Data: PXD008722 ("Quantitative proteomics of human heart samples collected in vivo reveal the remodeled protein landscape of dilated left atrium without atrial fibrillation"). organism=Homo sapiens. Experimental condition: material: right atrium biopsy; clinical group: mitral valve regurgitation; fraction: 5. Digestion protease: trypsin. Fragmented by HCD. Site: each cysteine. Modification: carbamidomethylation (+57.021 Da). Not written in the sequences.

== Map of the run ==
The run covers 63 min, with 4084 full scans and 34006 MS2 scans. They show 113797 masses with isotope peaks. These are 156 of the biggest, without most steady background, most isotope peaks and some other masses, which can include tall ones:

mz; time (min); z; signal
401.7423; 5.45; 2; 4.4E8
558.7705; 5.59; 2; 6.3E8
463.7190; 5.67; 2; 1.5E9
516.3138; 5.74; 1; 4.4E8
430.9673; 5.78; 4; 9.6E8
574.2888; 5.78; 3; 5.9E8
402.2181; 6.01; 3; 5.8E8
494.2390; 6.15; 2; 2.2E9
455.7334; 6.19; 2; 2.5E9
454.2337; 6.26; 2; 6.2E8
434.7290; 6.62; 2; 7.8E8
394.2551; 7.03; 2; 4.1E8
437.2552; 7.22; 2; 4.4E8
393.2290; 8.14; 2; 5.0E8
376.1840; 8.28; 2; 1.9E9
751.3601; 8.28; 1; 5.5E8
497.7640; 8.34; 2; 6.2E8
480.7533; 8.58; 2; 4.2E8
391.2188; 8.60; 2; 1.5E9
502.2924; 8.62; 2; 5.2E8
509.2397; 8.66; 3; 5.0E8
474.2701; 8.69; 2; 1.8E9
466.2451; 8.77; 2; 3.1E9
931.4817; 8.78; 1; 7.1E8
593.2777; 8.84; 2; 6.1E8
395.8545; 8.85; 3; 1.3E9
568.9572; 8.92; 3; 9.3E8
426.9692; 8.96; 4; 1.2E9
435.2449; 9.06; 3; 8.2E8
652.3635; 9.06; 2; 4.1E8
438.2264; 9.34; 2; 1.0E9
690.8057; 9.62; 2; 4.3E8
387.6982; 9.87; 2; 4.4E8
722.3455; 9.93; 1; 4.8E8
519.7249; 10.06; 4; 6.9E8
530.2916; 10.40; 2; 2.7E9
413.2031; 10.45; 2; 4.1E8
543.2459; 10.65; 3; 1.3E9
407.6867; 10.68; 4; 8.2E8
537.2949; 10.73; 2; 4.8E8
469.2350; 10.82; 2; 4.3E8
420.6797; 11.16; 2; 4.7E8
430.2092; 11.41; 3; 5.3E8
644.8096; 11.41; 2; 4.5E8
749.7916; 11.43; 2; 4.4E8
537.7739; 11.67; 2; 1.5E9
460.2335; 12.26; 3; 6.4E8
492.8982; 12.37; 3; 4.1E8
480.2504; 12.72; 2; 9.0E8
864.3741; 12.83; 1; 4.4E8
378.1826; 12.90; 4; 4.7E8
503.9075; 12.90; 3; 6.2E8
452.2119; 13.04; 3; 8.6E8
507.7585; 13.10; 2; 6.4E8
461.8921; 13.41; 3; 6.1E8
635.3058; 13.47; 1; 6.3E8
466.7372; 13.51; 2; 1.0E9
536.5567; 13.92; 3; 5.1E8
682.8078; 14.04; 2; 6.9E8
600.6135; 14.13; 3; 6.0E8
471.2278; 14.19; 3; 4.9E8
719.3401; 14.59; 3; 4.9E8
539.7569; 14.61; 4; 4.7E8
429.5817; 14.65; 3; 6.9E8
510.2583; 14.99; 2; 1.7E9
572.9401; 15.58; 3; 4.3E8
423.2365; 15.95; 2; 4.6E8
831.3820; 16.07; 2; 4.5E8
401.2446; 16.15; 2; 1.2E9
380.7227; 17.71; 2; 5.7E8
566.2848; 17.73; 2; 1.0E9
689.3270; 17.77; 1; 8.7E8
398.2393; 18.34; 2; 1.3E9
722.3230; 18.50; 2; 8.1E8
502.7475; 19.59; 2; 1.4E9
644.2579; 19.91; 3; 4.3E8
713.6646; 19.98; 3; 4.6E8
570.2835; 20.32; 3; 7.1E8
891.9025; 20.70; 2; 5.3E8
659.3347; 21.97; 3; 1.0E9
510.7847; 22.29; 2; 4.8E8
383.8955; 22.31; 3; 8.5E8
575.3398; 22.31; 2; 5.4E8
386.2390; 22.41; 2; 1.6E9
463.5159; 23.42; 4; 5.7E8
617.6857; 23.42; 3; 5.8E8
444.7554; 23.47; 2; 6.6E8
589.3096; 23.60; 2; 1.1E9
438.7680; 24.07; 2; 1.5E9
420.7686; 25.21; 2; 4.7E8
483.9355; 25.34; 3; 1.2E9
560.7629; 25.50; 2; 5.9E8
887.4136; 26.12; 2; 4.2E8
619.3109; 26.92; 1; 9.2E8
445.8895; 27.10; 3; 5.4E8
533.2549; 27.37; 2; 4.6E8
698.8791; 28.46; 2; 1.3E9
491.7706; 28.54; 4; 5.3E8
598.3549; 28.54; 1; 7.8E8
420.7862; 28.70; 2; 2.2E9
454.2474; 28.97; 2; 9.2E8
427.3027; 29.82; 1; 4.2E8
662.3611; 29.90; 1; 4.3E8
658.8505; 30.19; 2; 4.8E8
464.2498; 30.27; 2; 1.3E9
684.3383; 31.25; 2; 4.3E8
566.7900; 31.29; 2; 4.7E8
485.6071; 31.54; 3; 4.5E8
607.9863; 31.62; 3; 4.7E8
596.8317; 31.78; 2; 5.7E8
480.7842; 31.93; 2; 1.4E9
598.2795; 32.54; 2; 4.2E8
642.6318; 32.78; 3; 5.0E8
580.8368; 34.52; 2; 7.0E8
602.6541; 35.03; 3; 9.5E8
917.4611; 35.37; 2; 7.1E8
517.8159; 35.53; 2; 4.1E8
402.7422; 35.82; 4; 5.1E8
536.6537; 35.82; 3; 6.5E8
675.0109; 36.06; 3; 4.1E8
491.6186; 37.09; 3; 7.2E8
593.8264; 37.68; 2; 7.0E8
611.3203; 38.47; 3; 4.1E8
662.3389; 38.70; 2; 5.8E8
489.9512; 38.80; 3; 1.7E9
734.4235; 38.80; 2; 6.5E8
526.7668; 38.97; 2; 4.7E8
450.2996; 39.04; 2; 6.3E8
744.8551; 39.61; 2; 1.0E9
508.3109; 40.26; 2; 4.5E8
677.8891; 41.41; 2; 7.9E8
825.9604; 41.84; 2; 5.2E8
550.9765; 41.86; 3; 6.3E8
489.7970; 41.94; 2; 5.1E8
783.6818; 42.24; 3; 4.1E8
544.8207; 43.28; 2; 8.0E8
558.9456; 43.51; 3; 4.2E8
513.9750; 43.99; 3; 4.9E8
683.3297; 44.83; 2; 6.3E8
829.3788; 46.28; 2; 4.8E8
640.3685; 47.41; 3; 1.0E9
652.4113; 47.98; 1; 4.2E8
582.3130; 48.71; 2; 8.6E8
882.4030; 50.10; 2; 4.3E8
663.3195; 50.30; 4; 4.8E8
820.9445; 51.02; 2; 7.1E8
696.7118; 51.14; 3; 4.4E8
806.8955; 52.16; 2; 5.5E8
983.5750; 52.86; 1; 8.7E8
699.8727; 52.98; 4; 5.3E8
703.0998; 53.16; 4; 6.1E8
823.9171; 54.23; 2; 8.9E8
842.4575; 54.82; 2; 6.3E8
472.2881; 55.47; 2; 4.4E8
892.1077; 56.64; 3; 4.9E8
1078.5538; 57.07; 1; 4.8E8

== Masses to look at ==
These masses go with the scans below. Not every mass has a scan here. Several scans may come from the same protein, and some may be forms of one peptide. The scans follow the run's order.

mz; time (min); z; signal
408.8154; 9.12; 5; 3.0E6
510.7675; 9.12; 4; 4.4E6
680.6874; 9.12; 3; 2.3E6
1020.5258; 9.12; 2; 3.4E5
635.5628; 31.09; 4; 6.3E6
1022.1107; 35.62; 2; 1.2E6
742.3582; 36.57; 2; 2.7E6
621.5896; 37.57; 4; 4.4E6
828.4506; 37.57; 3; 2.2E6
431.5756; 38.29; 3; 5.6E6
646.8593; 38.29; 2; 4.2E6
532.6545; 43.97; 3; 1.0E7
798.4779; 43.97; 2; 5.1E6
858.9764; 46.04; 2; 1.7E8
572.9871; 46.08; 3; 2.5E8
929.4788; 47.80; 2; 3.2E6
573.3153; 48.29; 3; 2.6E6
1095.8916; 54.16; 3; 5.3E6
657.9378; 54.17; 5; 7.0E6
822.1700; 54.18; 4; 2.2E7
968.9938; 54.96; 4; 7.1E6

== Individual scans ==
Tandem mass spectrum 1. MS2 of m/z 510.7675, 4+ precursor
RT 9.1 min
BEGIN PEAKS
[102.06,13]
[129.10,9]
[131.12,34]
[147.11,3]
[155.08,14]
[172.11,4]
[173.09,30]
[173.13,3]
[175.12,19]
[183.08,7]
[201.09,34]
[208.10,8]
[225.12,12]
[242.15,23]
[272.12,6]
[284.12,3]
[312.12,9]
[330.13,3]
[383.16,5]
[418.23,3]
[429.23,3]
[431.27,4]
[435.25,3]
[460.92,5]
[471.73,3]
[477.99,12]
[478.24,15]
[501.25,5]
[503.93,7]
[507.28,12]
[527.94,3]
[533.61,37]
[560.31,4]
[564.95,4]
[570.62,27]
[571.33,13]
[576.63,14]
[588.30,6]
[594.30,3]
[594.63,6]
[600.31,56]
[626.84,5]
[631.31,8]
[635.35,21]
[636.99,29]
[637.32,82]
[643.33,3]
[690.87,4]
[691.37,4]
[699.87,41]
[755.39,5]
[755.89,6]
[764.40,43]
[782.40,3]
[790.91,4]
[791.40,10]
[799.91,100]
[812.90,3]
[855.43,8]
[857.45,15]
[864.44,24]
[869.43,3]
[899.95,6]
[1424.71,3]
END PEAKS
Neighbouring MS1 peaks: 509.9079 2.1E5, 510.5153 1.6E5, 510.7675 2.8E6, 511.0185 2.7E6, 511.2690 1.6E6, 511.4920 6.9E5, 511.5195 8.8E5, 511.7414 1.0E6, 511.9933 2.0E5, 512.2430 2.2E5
Proposed sequence: LQAEAEEQKRPAEEQKR
Confidence in the match: high, 99%
Annotated peaks: y13²⁺ 799.91; y15³⁺ 600.31; y12²⁺ 764.40; y11²⁺ 699.87; y13³⁺ 533.61; internal-AE 201.09; internal-AE-CO 173.09; y14²⁺ 864.44; b2 242.15; y10²⁺ 635.35; y1 175.12; y7 857.45; y14³⁺ 576.63; imm(E) 102.06; y9²⁺ 571.33; y8²⁺ 507.28; b2-NH3 225.12; y13-NH3²⁺ 791.40; internal-EAE-H2O 312.12; y14-H2O²⁺ 855.43; internal-AE-H2O 183.08; y12-NH3²⁺ 755.89; y15²⁺ 899.95; internal-AEA 272.12; y12-H2O²⁺ 755.39; y10-NH3²⁺ 626.84; y13-H2O²⁺ 790.91; y3 431.27; y4 560.31; y11-H2O²⁺ 13C 691.37; y11-H2O²⁺ 690.87; y7²⁺ 429.23; internal-EAE 330.13; b15²⁺ 869.43

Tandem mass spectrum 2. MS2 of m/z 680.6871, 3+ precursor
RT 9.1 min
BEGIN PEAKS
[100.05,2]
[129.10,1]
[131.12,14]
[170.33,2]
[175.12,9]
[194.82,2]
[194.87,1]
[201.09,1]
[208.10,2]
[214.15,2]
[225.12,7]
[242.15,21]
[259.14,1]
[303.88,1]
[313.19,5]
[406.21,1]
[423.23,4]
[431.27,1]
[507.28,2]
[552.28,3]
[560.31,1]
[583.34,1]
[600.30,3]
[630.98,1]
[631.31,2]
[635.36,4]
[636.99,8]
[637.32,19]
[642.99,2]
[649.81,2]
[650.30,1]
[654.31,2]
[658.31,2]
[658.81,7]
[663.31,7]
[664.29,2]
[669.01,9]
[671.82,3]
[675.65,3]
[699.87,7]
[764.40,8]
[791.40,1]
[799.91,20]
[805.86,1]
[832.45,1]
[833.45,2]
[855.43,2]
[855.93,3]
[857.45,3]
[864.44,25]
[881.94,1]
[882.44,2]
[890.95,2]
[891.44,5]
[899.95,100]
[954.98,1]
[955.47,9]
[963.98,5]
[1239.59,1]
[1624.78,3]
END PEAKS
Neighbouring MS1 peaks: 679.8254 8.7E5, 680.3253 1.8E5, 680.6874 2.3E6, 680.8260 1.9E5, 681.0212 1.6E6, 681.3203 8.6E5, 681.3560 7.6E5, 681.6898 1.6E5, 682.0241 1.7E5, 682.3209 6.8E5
Same neutral mass as scan 1, in a different charge state and at about the same time. Recurring here: scan 1's y8²⁺, y10²⁺, y11²⁺, y12²⁺, y13²⁺, y14²⁺, y15²⁺ and y15³⁺.
Proposed sequence: LQAEAEEQKRPAEEQKR
Confidence in the match: high, 99%
Annotated peaks: y15²⁺ 899.95; y14²⁺ 864.44; b2 242.15; y13²⁺ 799.91; y1 175.12; y16-NH3²⁺ 955.47; y12²⁺ 764.40; b2-NH3 225.12; y11²⁺ 699.87; y16²⁺ 963.98; b3 313.19; y15-NH3²⁺ 891.44; y10²⁺ 635.36; y7 857.45; y14-NH3²⁺ 855.93; y15³⁺ 600.30; y16³⁺ 642.99; y15-H2O²⁺ 890.95; y8²⁺ 507.28; a2 214.15; y14-H2O²⁺ 855.43; y3 431.27; internal-AE 201.09; y4 560.31; y16-H2O²⁺ 954.98; y13-NH3²⁺ 791.40

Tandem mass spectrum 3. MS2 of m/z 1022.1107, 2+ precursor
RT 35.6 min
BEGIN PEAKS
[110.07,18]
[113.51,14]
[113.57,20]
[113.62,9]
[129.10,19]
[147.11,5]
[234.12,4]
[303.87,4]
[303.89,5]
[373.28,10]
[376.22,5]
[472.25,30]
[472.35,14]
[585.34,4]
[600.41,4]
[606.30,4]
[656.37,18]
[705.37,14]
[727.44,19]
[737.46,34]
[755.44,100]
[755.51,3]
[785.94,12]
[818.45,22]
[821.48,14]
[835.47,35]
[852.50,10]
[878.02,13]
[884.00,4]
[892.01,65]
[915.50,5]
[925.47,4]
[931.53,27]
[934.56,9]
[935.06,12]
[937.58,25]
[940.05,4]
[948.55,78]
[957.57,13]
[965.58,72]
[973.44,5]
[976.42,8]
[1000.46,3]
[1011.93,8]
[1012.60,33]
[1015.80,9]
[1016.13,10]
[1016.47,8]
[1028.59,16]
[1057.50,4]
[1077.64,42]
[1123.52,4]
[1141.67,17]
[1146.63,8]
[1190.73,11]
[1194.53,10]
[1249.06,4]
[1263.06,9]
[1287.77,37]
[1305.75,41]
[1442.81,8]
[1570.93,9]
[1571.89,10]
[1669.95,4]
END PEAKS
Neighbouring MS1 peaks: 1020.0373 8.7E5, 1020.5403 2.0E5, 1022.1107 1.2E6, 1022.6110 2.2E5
Proposed sequence: LRSDIAVPIPKDHQVLIK with an M+1 precursor
Confidence in the match: high, 99%
Annotated peaks: b7 755.44; b17²⁺ 948.55; b9 965.58; b16²⁺ 892.01; y9 1077.64; b12 1305.75; y11 1287.77; b15²⁺ 835.47; y6 737.46; precursor-H2O²⁺ 1012.60; b4 472.25; a9 937.58; y1-H2O 129.10; a7 727.44; b6 656.37; imm(H) 110.07; y4 472.35; internal-PKDHQV 705.37; y16-H2O²⁺ 878.02; b14²⁺ 785.94; b11 1190.73; b8 852.50; y3 373.28; b13 1442.81; y1 147.11; y5 600.41; internal-PKDHQ 606.30; b15 1669.95; b17-NH3²⁺ 940.05; b5 585.34

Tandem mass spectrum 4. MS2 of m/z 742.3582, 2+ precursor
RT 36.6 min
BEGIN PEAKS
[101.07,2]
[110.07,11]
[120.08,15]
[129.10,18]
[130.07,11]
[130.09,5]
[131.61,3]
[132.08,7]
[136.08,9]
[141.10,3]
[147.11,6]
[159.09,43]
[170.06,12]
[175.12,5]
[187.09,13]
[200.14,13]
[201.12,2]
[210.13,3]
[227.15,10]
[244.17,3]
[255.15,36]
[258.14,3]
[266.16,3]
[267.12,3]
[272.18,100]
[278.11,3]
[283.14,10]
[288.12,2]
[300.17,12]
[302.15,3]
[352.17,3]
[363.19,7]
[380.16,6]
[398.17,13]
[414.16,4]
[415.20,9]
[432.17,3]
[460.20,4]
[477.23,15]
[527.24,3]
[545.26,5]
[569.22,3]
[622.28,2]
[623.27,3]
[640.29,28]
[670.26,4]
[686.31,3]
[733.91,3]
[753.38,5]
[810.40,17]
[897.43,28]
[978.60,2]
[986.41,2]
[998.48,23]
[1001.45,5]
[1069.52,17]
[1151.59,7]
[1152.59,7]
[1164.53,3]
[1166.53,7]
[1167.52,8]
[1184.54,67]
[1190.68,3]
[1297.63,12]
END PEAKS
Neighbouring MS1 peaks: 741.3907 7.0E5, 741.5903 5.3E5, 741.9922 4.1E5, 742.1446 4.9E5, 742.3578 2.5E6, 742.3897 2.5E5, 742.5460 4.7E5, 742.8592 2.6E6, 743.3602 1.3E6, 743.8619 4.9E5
Proposed sequence: WIDATSGIYNSEK
Confidence in the match: high, 99%
Annotated peaks: a2 272.18; y11 1184.54; imm(W) 159.09; y8 897.43; y5 640.29; y9 998.48; y1-H2O 129.10; y7 810.40; y10 1069.52; y4 477.23; y12 1297.63; b2 300.17; b3 415.20; imm(Y) 136.08; y11-NH3 1167.52; y3 363.19; y11-H2O 1166.53; y1 147.11; y6 753.38; y1-NH3 130.09; y4-NH3 460.20; y2-H2O 258.14; y5-NH3 623.27; internal-YN 278.11; internal-DAT 288.12; y5-H2O 622.28

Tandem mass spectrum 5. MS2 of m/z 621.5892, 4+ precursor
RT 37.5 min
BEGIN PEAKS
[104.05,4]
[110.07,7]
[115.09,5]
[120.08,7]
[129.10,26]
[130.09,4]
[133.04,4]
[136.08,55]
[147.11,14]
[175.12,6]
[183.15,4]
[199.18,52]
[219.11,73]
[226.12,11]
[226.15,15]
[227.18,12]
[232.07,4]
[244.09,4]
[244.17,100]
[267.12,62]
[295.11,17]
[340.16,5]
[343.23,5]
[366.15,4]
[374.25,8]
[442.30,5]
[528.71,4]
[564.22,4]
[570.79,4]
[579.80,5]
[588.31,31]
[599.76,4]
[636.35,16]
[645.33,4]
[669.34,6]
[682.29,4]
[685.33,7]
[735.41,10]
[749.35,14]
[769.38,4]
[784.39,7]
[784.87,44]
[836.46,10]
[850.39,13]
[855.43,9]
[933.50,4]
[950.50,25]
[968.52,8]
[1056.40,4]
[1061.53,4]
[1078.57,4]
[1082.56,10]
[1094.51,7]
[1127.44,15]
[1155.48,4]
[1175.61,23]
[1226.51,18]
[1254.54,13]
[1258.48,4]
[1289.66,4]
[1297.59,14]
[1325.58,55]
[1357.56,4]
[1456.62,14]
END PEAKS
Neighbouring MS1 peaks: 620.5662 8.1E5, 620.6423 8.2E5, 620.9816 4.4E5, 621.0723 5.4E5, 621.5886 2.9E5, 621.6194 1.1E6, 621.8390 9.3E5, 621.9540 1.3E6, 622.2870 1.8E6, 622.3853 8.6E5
Proposed sequence: LIGDAAKNQVALNPQNTVFDAKR
Confidence in the match: fairly high, 90%
Annotated peaks: a2 199.18; y10²⁺ 588.31; y8 950.50; y10 1175.61; y5 636.35; b2 227.18; y6 735.41; y7 836.46; b21-NH3²⁺ 1082.56; y3 374.25; imm(F) 120.08; y1 175.12; y10-NH3²⁺ 579.80; internal-NPQ 340.16; y11 1289.66; y9 1078.57; y9-NH3 1061.53; internal-GDA 244.09; y11²⁺ 645.33

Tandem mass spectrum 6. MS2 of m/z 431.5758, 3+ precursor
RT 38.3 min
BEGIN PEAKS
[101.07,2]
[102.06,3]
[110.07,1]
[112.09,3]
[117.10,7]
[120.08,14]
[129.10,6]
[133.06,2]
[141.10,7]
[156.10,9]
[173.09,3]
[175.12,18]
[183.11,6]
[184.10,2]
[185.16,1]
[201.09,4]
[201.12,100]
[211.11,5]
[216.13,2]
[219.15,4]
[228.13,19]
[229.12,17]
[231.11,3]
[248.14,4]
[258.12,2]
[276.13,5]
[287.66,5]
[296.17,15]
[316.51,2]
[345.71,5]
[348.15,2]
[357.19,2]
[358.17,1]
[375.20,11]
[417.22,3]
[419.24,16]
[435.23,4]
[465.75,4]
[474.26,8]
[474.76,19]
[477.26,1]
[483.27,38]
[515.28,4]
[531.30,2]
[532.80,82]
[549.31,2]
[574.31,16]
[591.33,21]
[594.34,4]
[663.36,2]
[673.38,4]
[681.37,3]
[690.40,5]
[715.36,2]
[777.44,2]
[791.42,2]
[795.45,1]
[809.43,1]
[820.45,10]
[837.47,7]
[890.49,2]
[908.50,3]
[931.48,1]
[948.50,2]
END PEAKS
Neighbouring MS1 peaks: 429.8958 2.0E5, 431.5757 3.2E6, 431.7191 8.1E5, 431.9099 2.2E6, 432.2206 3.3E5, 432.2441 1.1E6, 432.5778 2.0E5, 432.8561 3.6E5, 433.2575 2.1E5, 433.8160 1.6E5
Proposed sequence: DIVQFVPYRR
Confidence in the match: high, 99%
Annotated peaks: a2 201.12; y8²⁺ 532.80; y7²⁺ 483.27; y4 591.33; y7-NH3²⁺ 474.76; internal-VQ 228.13; y1 175.12; b2 229.12; y4-NH3 574.31; y6²⁺ 419.24; y4²⁺ 296.17; imm(F) 120.08; internal-VQF 375.20; y6-NH3 820.45; y6 837.47; y5²⁺ 345.71; b2-H2O 211.11; y5 690.40; y4-NH3²⁺ 287.66; internal-QF 276.13; internal-QF-CO 248.14; y5-NH3 673.38; internal-PYR 417.22; imm(R-NH3) 112.09; imm(Q) 101.07; y7-NH3 948.50; y3-NH3 477.26

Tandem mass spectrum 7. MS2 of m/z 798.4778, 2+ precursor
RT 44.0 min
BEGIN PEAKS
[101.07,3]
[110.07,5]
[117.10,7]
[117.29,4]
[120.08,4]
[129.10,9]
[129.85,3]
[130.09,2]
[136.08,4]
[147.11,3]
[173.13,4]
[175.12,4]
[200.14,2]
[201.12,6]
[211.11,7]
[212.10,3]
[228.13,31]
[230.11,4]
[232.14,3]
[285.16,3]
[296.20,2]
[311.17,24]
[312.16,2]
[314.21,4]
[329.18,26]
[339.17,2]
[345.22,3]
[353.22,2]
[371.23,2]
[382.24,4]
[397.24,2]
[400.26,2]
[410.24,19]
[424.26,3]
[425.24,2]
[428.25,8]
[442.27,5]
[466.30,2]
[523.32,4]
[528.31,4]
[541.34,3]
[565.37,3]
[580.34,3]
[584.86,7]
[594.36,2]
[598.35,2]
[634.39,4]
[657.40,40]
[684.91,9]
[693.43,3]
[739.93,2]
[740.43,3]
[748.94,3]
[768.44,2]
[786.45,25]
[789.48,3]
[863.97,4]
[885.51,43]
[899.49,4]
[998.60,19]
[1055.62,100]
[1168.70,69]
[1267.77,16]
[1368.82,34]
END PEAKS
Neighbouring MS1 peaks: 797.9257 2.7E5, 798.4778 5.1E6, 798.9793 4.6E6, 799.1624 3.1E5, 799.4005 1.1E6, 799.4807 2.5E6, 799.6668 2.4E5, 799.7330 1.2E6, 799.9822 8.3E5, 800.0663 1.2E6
Proposed sequence: VQTVLGLVEPSKLGR
Confidence in the match: high, 99%
Annotated peaks: y10 1055.62; y11 1168.70; y8 885.51; y6 657.40; y13 1368.82; b2 228.13; b3 329.18; y7 786.45; b3-H2O 311.17; y9 998.60; b4-H2O 410.24; y12 1267.77; y13²⁺ 684.91; b4 428.25; y11²⁺ 584.86; b2-NH3 211.11; internal-TV 201.12; internal-QTVL 442.27; y12²⁺ 634.39; y10²⁺ 528.31; y1 175.12; internal-TV-CO 173.13; internal-QT 230.11; b5-H2O 523.32; internal-TVL 314.21; b6-H2O 580.34; y2 232.14; y14²⁺ 748.94; b7-H2O 693.43; imm(Q) 101.07; y3 345.22; y14-NH3²⁺ 740.43; internal-QT-H2O 212.10; b5 541.34; b3-NH3 312.16; y7-H2O 768.44; b6 598.35; y14-H2O²⁺ 739.93; a4 400.26; internal-TVL-H2O 296.20; internal-TVLG 371.23; a2 200.14

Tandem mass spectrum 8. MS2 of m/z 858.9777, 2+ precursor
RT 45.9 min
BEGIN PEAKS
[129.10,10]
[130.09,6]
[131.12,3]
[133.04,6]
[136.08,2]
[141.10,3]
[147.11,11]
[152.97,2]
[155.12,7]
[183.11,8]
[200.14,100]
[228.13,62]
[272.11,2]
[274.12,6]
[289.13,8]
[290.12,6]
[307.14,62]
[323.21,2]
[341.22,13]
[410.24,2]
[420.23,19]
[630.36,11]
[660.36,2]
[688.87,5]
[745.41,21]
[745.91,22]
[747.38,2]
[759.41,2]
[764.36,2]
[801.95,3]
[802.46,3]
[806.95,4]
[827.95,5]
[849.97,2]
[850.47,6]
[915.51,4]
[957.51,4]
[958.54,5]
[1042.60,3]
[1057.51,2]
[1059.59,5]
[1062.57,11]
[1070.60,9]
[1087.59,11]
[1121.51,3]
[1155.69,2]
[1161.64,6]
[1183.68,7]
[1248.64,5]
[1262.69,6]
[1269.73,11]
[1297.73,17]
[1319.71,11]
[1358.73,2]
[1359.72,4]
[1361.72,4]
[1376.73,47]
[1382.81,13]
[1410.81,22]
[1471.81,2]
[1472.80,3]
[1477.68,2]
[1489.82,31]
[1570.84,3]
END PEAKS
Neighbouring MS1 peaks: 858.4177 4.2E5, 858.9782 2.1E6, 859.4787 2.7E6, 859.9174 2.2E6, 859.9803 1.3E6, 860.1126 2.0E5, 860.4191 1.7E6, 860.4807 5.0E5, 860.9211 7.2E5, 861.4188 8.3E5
Proposed sequence: NILGGTVFREPIICK
Confidence in the match: high, 99%
Annotated peaks: a2 200.14; y2 307.14; b2 228.13; y12 1376.73; y13 1489.82; b13 1410.81; y13²⁺ 13C 745.91; y13²⁺ 745.41; y3 420.23; b12 1297.73; a13 1382.81; b3 341.22; y1 147.11; a12 1269.73; y5 630.36; b10 1087.59; y8 1062.57; y11 1319.71; y1-H2O 129.10; y2-H2O 289.13; y9 1161.64; y2-NH3 290.12; y1-NH3 130.09; internal-IC 274.12; y10 1262.69; precursor-NH3²⁺ 850.47; imm(C(cam)) 133.04; y12²⁺ 688.87; b9 958.54; a10 1059.59; y12-NH3 1359.72; y7 915.51; b14 1570.84; y14²⁺ 13C 802.46; y13-NH3 1472.80; y14²⁺ 801.95; y12-H2O 1358.73; precursor-H2O²⁺ 849.97; b3-H2O 323.21; y11²⁺ 660.36; y6 759.41; y13-H2O 1471.81

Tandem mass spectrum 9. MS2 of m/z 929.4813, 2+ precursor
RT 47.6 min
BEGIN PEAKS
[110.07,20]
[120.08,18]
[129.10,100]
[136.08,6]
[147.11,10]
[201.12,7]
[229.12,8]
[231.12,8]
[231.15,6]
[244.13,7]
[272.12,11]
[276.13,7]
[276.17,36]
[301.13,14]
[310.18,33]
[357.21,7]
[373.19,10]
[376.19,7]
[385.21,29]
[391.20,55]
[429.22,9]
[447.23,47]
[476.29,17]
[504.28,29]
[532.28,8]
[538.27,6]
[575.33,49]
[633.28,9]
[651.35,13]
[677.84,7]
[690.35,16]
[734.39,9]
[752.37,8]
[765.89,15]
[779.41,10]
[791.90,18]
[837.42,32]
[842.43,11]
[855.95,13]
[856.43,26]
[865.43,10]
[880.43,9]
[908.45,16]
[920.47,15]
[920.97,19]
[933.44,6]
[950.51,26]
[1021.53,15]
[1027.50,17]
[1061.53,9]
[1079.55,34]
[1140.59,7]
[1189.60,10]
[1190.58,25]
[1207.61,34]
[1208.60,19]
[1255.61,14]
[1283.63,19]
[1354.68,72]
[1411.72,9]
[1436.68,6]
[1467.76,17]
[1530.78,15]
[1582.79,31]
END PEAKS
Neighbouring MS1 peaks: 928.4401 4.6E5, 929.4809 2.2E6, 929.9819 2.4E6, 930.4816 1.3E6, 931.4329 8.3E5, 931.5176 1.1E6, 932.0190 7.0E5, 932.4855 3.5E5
Proposed sequence: FKDIFQEIFDKHYK
Confidence in the match: high, 99%
Annotated peaks: y1-H2O 129.10; y10 1354.68; b3 391.20; y4 575.33; y3 447.23; b2 276.17; y8 1079.55; y9 1207.61; y2 310.18; y6 837.42; y12 1582.79; b4 504.28; y7 950.51; b13²⁺ 856.43; y9-NH3 1190.58; imm(H) 110.07; b10 1283.63; precursor-NH3²⁺ 920.97; imm(F) 120.08; y12²⁺ 791.90; a4 476.29; y11 1467.76; y5 690.35; b7 908.45; b8 1021.53; precursor-H2O²⁺ 920.47; b12-H2O 1530.78; b12-H2O²⁺ 765.89; internal-HY 301.13; y13²⁺ 855.95; b5 651.35; y9-H2O 1189.60; y1 147.11; b6 779.41; b3-H2O 373.19; y11²⁺ 734.39; y8-H2O 1061.53; b11 1411.72; y3-H2O 429.22; internal-DI 229.12; internal-FQ 276.13; internal-KDI 357.21; internal-DIF 376.19; internal-KD 244.13; y10²⁺ 677.84; internal-DI-CO 201.12; imm(Y) 136.08

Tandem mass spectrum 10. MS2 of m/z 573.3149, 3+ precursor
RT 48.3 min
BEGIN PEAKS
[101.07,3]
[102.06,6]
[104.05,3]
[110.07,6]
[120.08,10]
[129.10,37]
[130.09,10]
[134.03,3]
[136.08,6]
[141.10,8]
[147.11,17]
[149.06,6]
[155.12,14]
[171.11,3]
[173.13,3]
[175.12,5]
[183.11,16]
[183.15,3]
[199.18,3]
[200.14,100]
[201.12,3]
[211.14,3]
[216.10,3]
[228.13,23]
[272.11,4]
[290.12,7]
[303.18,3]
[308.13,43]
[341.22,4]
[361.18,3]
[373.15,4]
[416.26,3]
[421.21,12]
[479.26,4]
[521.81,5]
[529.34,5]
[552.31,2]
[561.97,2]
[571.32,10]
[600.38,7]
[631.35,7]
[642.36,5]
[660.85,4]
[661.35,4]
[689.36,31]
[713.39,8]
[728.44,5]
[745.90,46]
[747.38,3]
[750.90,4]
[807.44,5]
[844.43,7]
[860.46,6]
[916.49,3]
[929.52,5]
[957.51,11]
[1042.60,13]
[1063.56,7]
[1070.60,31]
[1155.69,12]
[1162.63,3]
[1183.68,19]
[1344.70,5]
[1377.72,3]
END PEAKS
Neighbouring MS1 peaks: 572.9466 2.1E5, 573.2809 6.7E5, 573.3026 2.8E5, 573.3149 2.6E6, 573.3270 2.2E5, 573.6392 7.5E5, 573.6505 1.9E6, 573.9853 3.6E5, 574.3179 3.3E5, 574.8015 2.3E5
Proposed sequence: unassigned

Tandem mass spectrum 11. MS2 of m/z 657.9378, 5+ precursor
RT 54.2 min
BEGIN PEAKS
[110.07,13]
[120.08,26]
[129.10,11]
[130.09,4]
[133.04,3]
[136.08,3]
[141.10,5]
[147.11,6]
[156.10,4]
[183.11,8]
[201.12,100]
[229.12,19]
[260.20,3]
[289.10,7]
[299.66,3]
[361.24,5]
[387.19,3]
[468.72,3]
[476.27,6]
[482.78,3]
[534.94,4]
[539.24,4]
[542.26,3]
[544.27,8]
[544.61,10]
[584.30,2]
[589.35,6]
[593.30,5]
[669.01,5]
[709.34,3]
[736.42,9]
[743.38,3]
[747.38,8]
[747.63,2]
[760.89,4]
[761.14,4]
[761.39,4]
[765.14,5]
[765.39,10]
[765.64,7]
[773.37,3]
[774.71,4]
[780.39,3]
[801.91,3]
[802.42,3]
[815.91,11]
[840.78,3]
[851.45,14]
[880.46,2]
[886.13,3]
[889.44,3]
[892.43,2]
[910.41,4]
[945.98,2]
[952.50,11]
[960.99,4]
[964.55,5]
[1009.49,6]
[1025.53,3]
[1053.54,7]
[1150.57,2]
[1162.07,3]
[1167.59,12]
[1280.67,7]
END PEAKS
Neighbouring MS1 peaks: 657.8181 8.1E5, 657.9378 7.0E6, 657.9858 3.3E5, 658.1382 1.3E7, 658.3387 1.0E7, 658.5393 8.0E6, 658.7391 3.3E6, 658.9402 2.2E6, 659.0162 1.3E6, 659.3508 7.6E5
Proposed sequence: DLAGCIHGLSNVKLNEHFLNTTDFLDTIK
Confidence in the match: high, 99%
Annotated peaks: a2 201.12; imm(F) 120.08; b2 229.12; y7 851.45; imm(H) 110.07; y10 1167.59; y1-H2O 129.10; y8 952.50; y6 736.42; internal-AGC 289.10; y11 1280.67; y9 1053.54; b27³⁺ 1009.49; y1 147.11; y4 476.27; y5 589.35; y3 361.24; y1-NH3 130.09; y16²⁺ 960.99; y23³⁺ 886.13; imm(C(cam)) 133.04; y2 260.20; y10²⁺ 584.30; y10-NH3 1150.57

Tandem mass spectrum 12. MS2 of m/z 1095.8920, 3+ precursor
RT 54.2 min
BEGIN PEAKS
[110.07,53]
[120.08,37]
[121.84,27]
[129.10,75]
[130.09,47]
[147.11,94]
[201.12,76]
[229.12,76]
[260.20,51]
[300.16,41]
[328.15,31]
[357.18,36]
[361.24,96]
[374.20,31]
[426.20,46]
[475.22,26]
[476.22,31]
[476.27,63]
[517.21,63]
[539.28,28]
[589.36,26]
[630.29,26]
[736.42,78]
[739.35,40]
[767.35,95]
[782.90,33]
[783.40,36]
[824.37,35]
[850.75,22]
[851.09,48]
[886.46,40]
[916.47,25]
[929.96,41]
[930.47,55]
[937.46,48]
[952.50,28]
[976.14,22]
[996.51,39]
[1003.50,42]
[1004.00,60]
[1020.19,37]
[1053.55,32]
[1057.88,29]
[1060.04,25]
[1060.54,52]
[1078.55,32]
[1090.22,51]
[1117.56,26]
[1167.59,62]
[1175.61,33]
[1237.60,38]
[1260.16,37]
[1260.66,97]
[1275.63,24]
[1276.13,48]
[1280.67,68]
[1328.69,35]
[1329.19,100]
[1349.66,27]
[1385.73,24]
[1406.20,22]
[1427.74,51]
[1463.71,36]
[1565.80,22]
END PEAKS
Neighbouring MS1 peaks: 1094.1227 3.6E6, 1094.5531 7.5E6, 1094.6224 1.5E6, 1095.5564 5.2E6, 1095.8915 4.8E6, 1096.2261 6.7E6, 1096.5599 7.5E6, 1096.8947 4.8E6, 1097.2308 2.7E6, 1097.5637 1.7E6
The same neutral mass as scan 11, at another charge and at about the same time. The peaks in common include that scan's y3, y4, y5, y6, y8, y9, y10 and y11.
Proposed sequence: DLAGCIHGLSNVKLNEHFLNTTDFLDTIK
Confidence in the match: high, 99%
Annotated peaks: y23²⁺ 13C 1329.19; y22²⁺ 13C 1260.66; y3 361.24; b7 767.35; y1 147.11; y6 736.42; a2 201.12; b2 229.12; y1-H2O 129.10; y11 1280.67; y4 476.27; b5 517.21; y10 1167.59; b18²⁺ 13C 1004.00; b17²⁺ 13C 930.47; imm(H) 110.07; b19²⁺ 13C 1060.54; y12 1427.74; y2 260.20; precursor-NH3³⁺ 1090.22; b9 937.46; b23²⁺ 13C 1276.13; y1-NH3 130.09; b18²⁺ 1003.50; b3 300.16; b17²⁺ 929.96; a7 739.35; b12 1237.60; imm(F) 120.08; y22²⁺ 1260.16; y13²⁺ 13C 783.40; b4 357.18; b8 824.37; y23²⁺ 1328.69; y13²⁺ 782.90; y9 1053.55; y8 952.50; b6 630.29; y5 589.36; b19²⁺ 1060.04; b23²⁺ 1275.63

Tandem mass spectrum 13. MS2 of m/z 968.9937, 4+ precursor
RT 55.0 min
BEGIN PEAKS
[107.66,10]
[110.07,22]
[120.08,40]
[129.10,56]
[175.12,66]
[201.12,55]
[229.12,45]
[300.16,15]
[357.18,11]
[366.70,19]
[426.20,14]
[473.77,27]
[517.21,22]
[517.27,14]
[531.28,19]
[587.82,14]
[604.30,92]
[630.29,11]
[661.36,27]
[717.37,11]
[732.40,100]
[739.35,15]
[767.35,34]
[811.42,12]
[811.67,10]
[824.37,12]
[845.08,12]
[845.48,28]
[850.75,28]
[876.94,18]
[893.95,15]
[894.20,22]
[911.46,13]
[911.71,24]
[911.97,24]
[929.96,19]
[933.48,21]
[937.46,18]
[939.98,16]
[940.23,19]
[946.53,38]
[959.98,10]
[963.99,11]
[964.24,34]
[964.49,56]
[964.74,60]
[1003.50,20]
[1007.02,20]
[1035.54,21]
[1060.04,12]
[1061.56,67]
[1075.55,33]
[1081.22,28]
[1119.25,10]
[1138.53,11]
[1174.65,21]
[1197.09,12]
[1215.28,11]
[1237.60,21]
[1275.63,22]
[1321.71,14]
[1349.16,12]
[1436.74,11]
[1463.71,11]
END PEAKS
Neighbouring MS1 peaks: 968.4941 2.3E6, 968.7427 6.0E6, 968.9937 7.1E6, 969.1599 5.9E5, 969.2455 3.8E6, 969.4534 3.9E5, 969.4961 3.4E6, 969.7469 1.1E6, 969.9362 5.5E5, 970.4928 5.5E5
Proposed sequence: DLAGCIHGLSNVKLNEHFLNTTDFLDTIKSNLDR with an M+2 precursor
Confidence in the match: high, 99%
Annotated peaks: y6 732.40; y5 604.30; y9 1061.56; y1 175.12; precursor-NH3⁴⁺ 13C2 964.74; precursor-NH3⁴⁺ 13C 964.49; a2 201.12; b2 229.12; imm(F) 120.08; y8 946.53; precursor-NH3⁴⁺ 964.24; b7 767.35; y18²⁺ 1075.55; y7 845.48; b23³⁺ 850.75; y28³⁺ 1081.22; y8²⁺ 473.77; y11²⁺ 661.36; y32⁴⁺ 13C2 911.97; y32⁴⁺ 13C 911.71; b5 517.21; b23²⁺ 1275.63; imm(H) 110.07; y16²⁺ 933.48; y10 1174.65; b12 1237.60; y27³⁺ 1035.54; b18²⁺ 1003.50; y17²⁺ 1007.02; y9²⁺ 531.28; y6²⁺ 366.70; b17²⁺ 929.96; b9 937.46; y15²⁺ 876.94; a7 739.35; b3 300.16; y4 517.27; y11 1321.71; y10²⁺ 587.82; y32⁴⁺ 911.46; b19²⁺ 1060.04; b24²⁺ 1349.16; y20²⁺ 1197.09; b8 824.37; precursor-H2O⁴⁺ 963.99; b4 357.18; b6 630.29; b11 1138.53; y12 1436.74; y18³⁺ 717.37

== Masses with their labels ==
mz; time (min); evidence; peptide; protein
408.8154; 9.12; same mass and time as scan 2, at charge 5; LQAEAEEQKRPAEEQKR; LMO7
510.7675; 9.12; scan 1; LQAEAEEQKRPAEEQKR; LMO7
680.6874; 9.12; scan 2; LQAEAEEQKRPAEEQKR; LMO7
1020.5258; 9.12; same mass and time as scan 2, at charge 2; LQAEAEEQKRPAEEQKR; LMO7
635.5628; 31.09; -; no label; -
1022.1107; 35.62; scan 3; LRSDIAVPIPKDHQVLIK with an M+1 precursor; CRYZ
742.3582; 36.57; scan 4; WIDATSGIYNSEK; LMO7
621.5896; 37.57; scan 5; LIGDAAKNQVALNPQNTVFDAKR; HSPA1A
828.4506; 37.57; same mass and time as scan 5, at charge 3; LIGDAAKNQVALNPQNTVFDAKR; HSPA1A
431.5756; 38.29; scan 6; DIVQFVPYRR; CPNE1
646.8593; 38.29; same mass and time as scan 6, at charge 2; DIVQFVPYRR; CPNE1
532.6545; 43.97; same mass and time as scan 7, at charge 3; VQTVLGLVEPSKLGR; PTER
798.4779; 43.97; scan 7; VQTVLGLVEPSKLGR; PTER
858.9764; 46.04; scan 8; NILGGTVFREPIICK; IDH2
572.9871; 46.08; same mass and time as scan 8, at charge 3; NILGGTVFREPIICK; IDH2
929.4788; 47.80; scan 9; FKDIFQEIFDKHYK; IDH2
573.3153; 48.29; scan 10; no label; -
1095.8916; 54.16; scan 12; DLAGCIHGLSNVKLNEHFLNTTDFLDTIK; IDH2
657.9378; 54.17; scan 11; DLAGCIHGLSNVKLNEHFLNTTDFLDTIK; IDH2
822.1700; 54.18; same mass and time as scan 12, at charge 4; DLAGCIHGLSNVKLNEHFLNTTDFLDTIK; IDH2
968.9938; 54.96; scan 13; DLAGCIHGLSNVKLNEHFLNTTDFLDTIKSNLDR with an M+2 precursor; IDH2

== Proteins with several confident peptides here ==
- Scans 1, 2 and 4: 2 peptides of LIM domain only protein 7 (LMO7, Q8WWI1). These scans cover residues 1134-1146 and 1363-1379 of its 1683 residues.
- Scans 8, 9, 11, 12 and 13: 4 peptides of Isocitrate dehydrogenase [NADP], mitochondrial (IDH2, P48735). These scans cover residues 141-155, 262-275 and 414-447 of its 452 residues.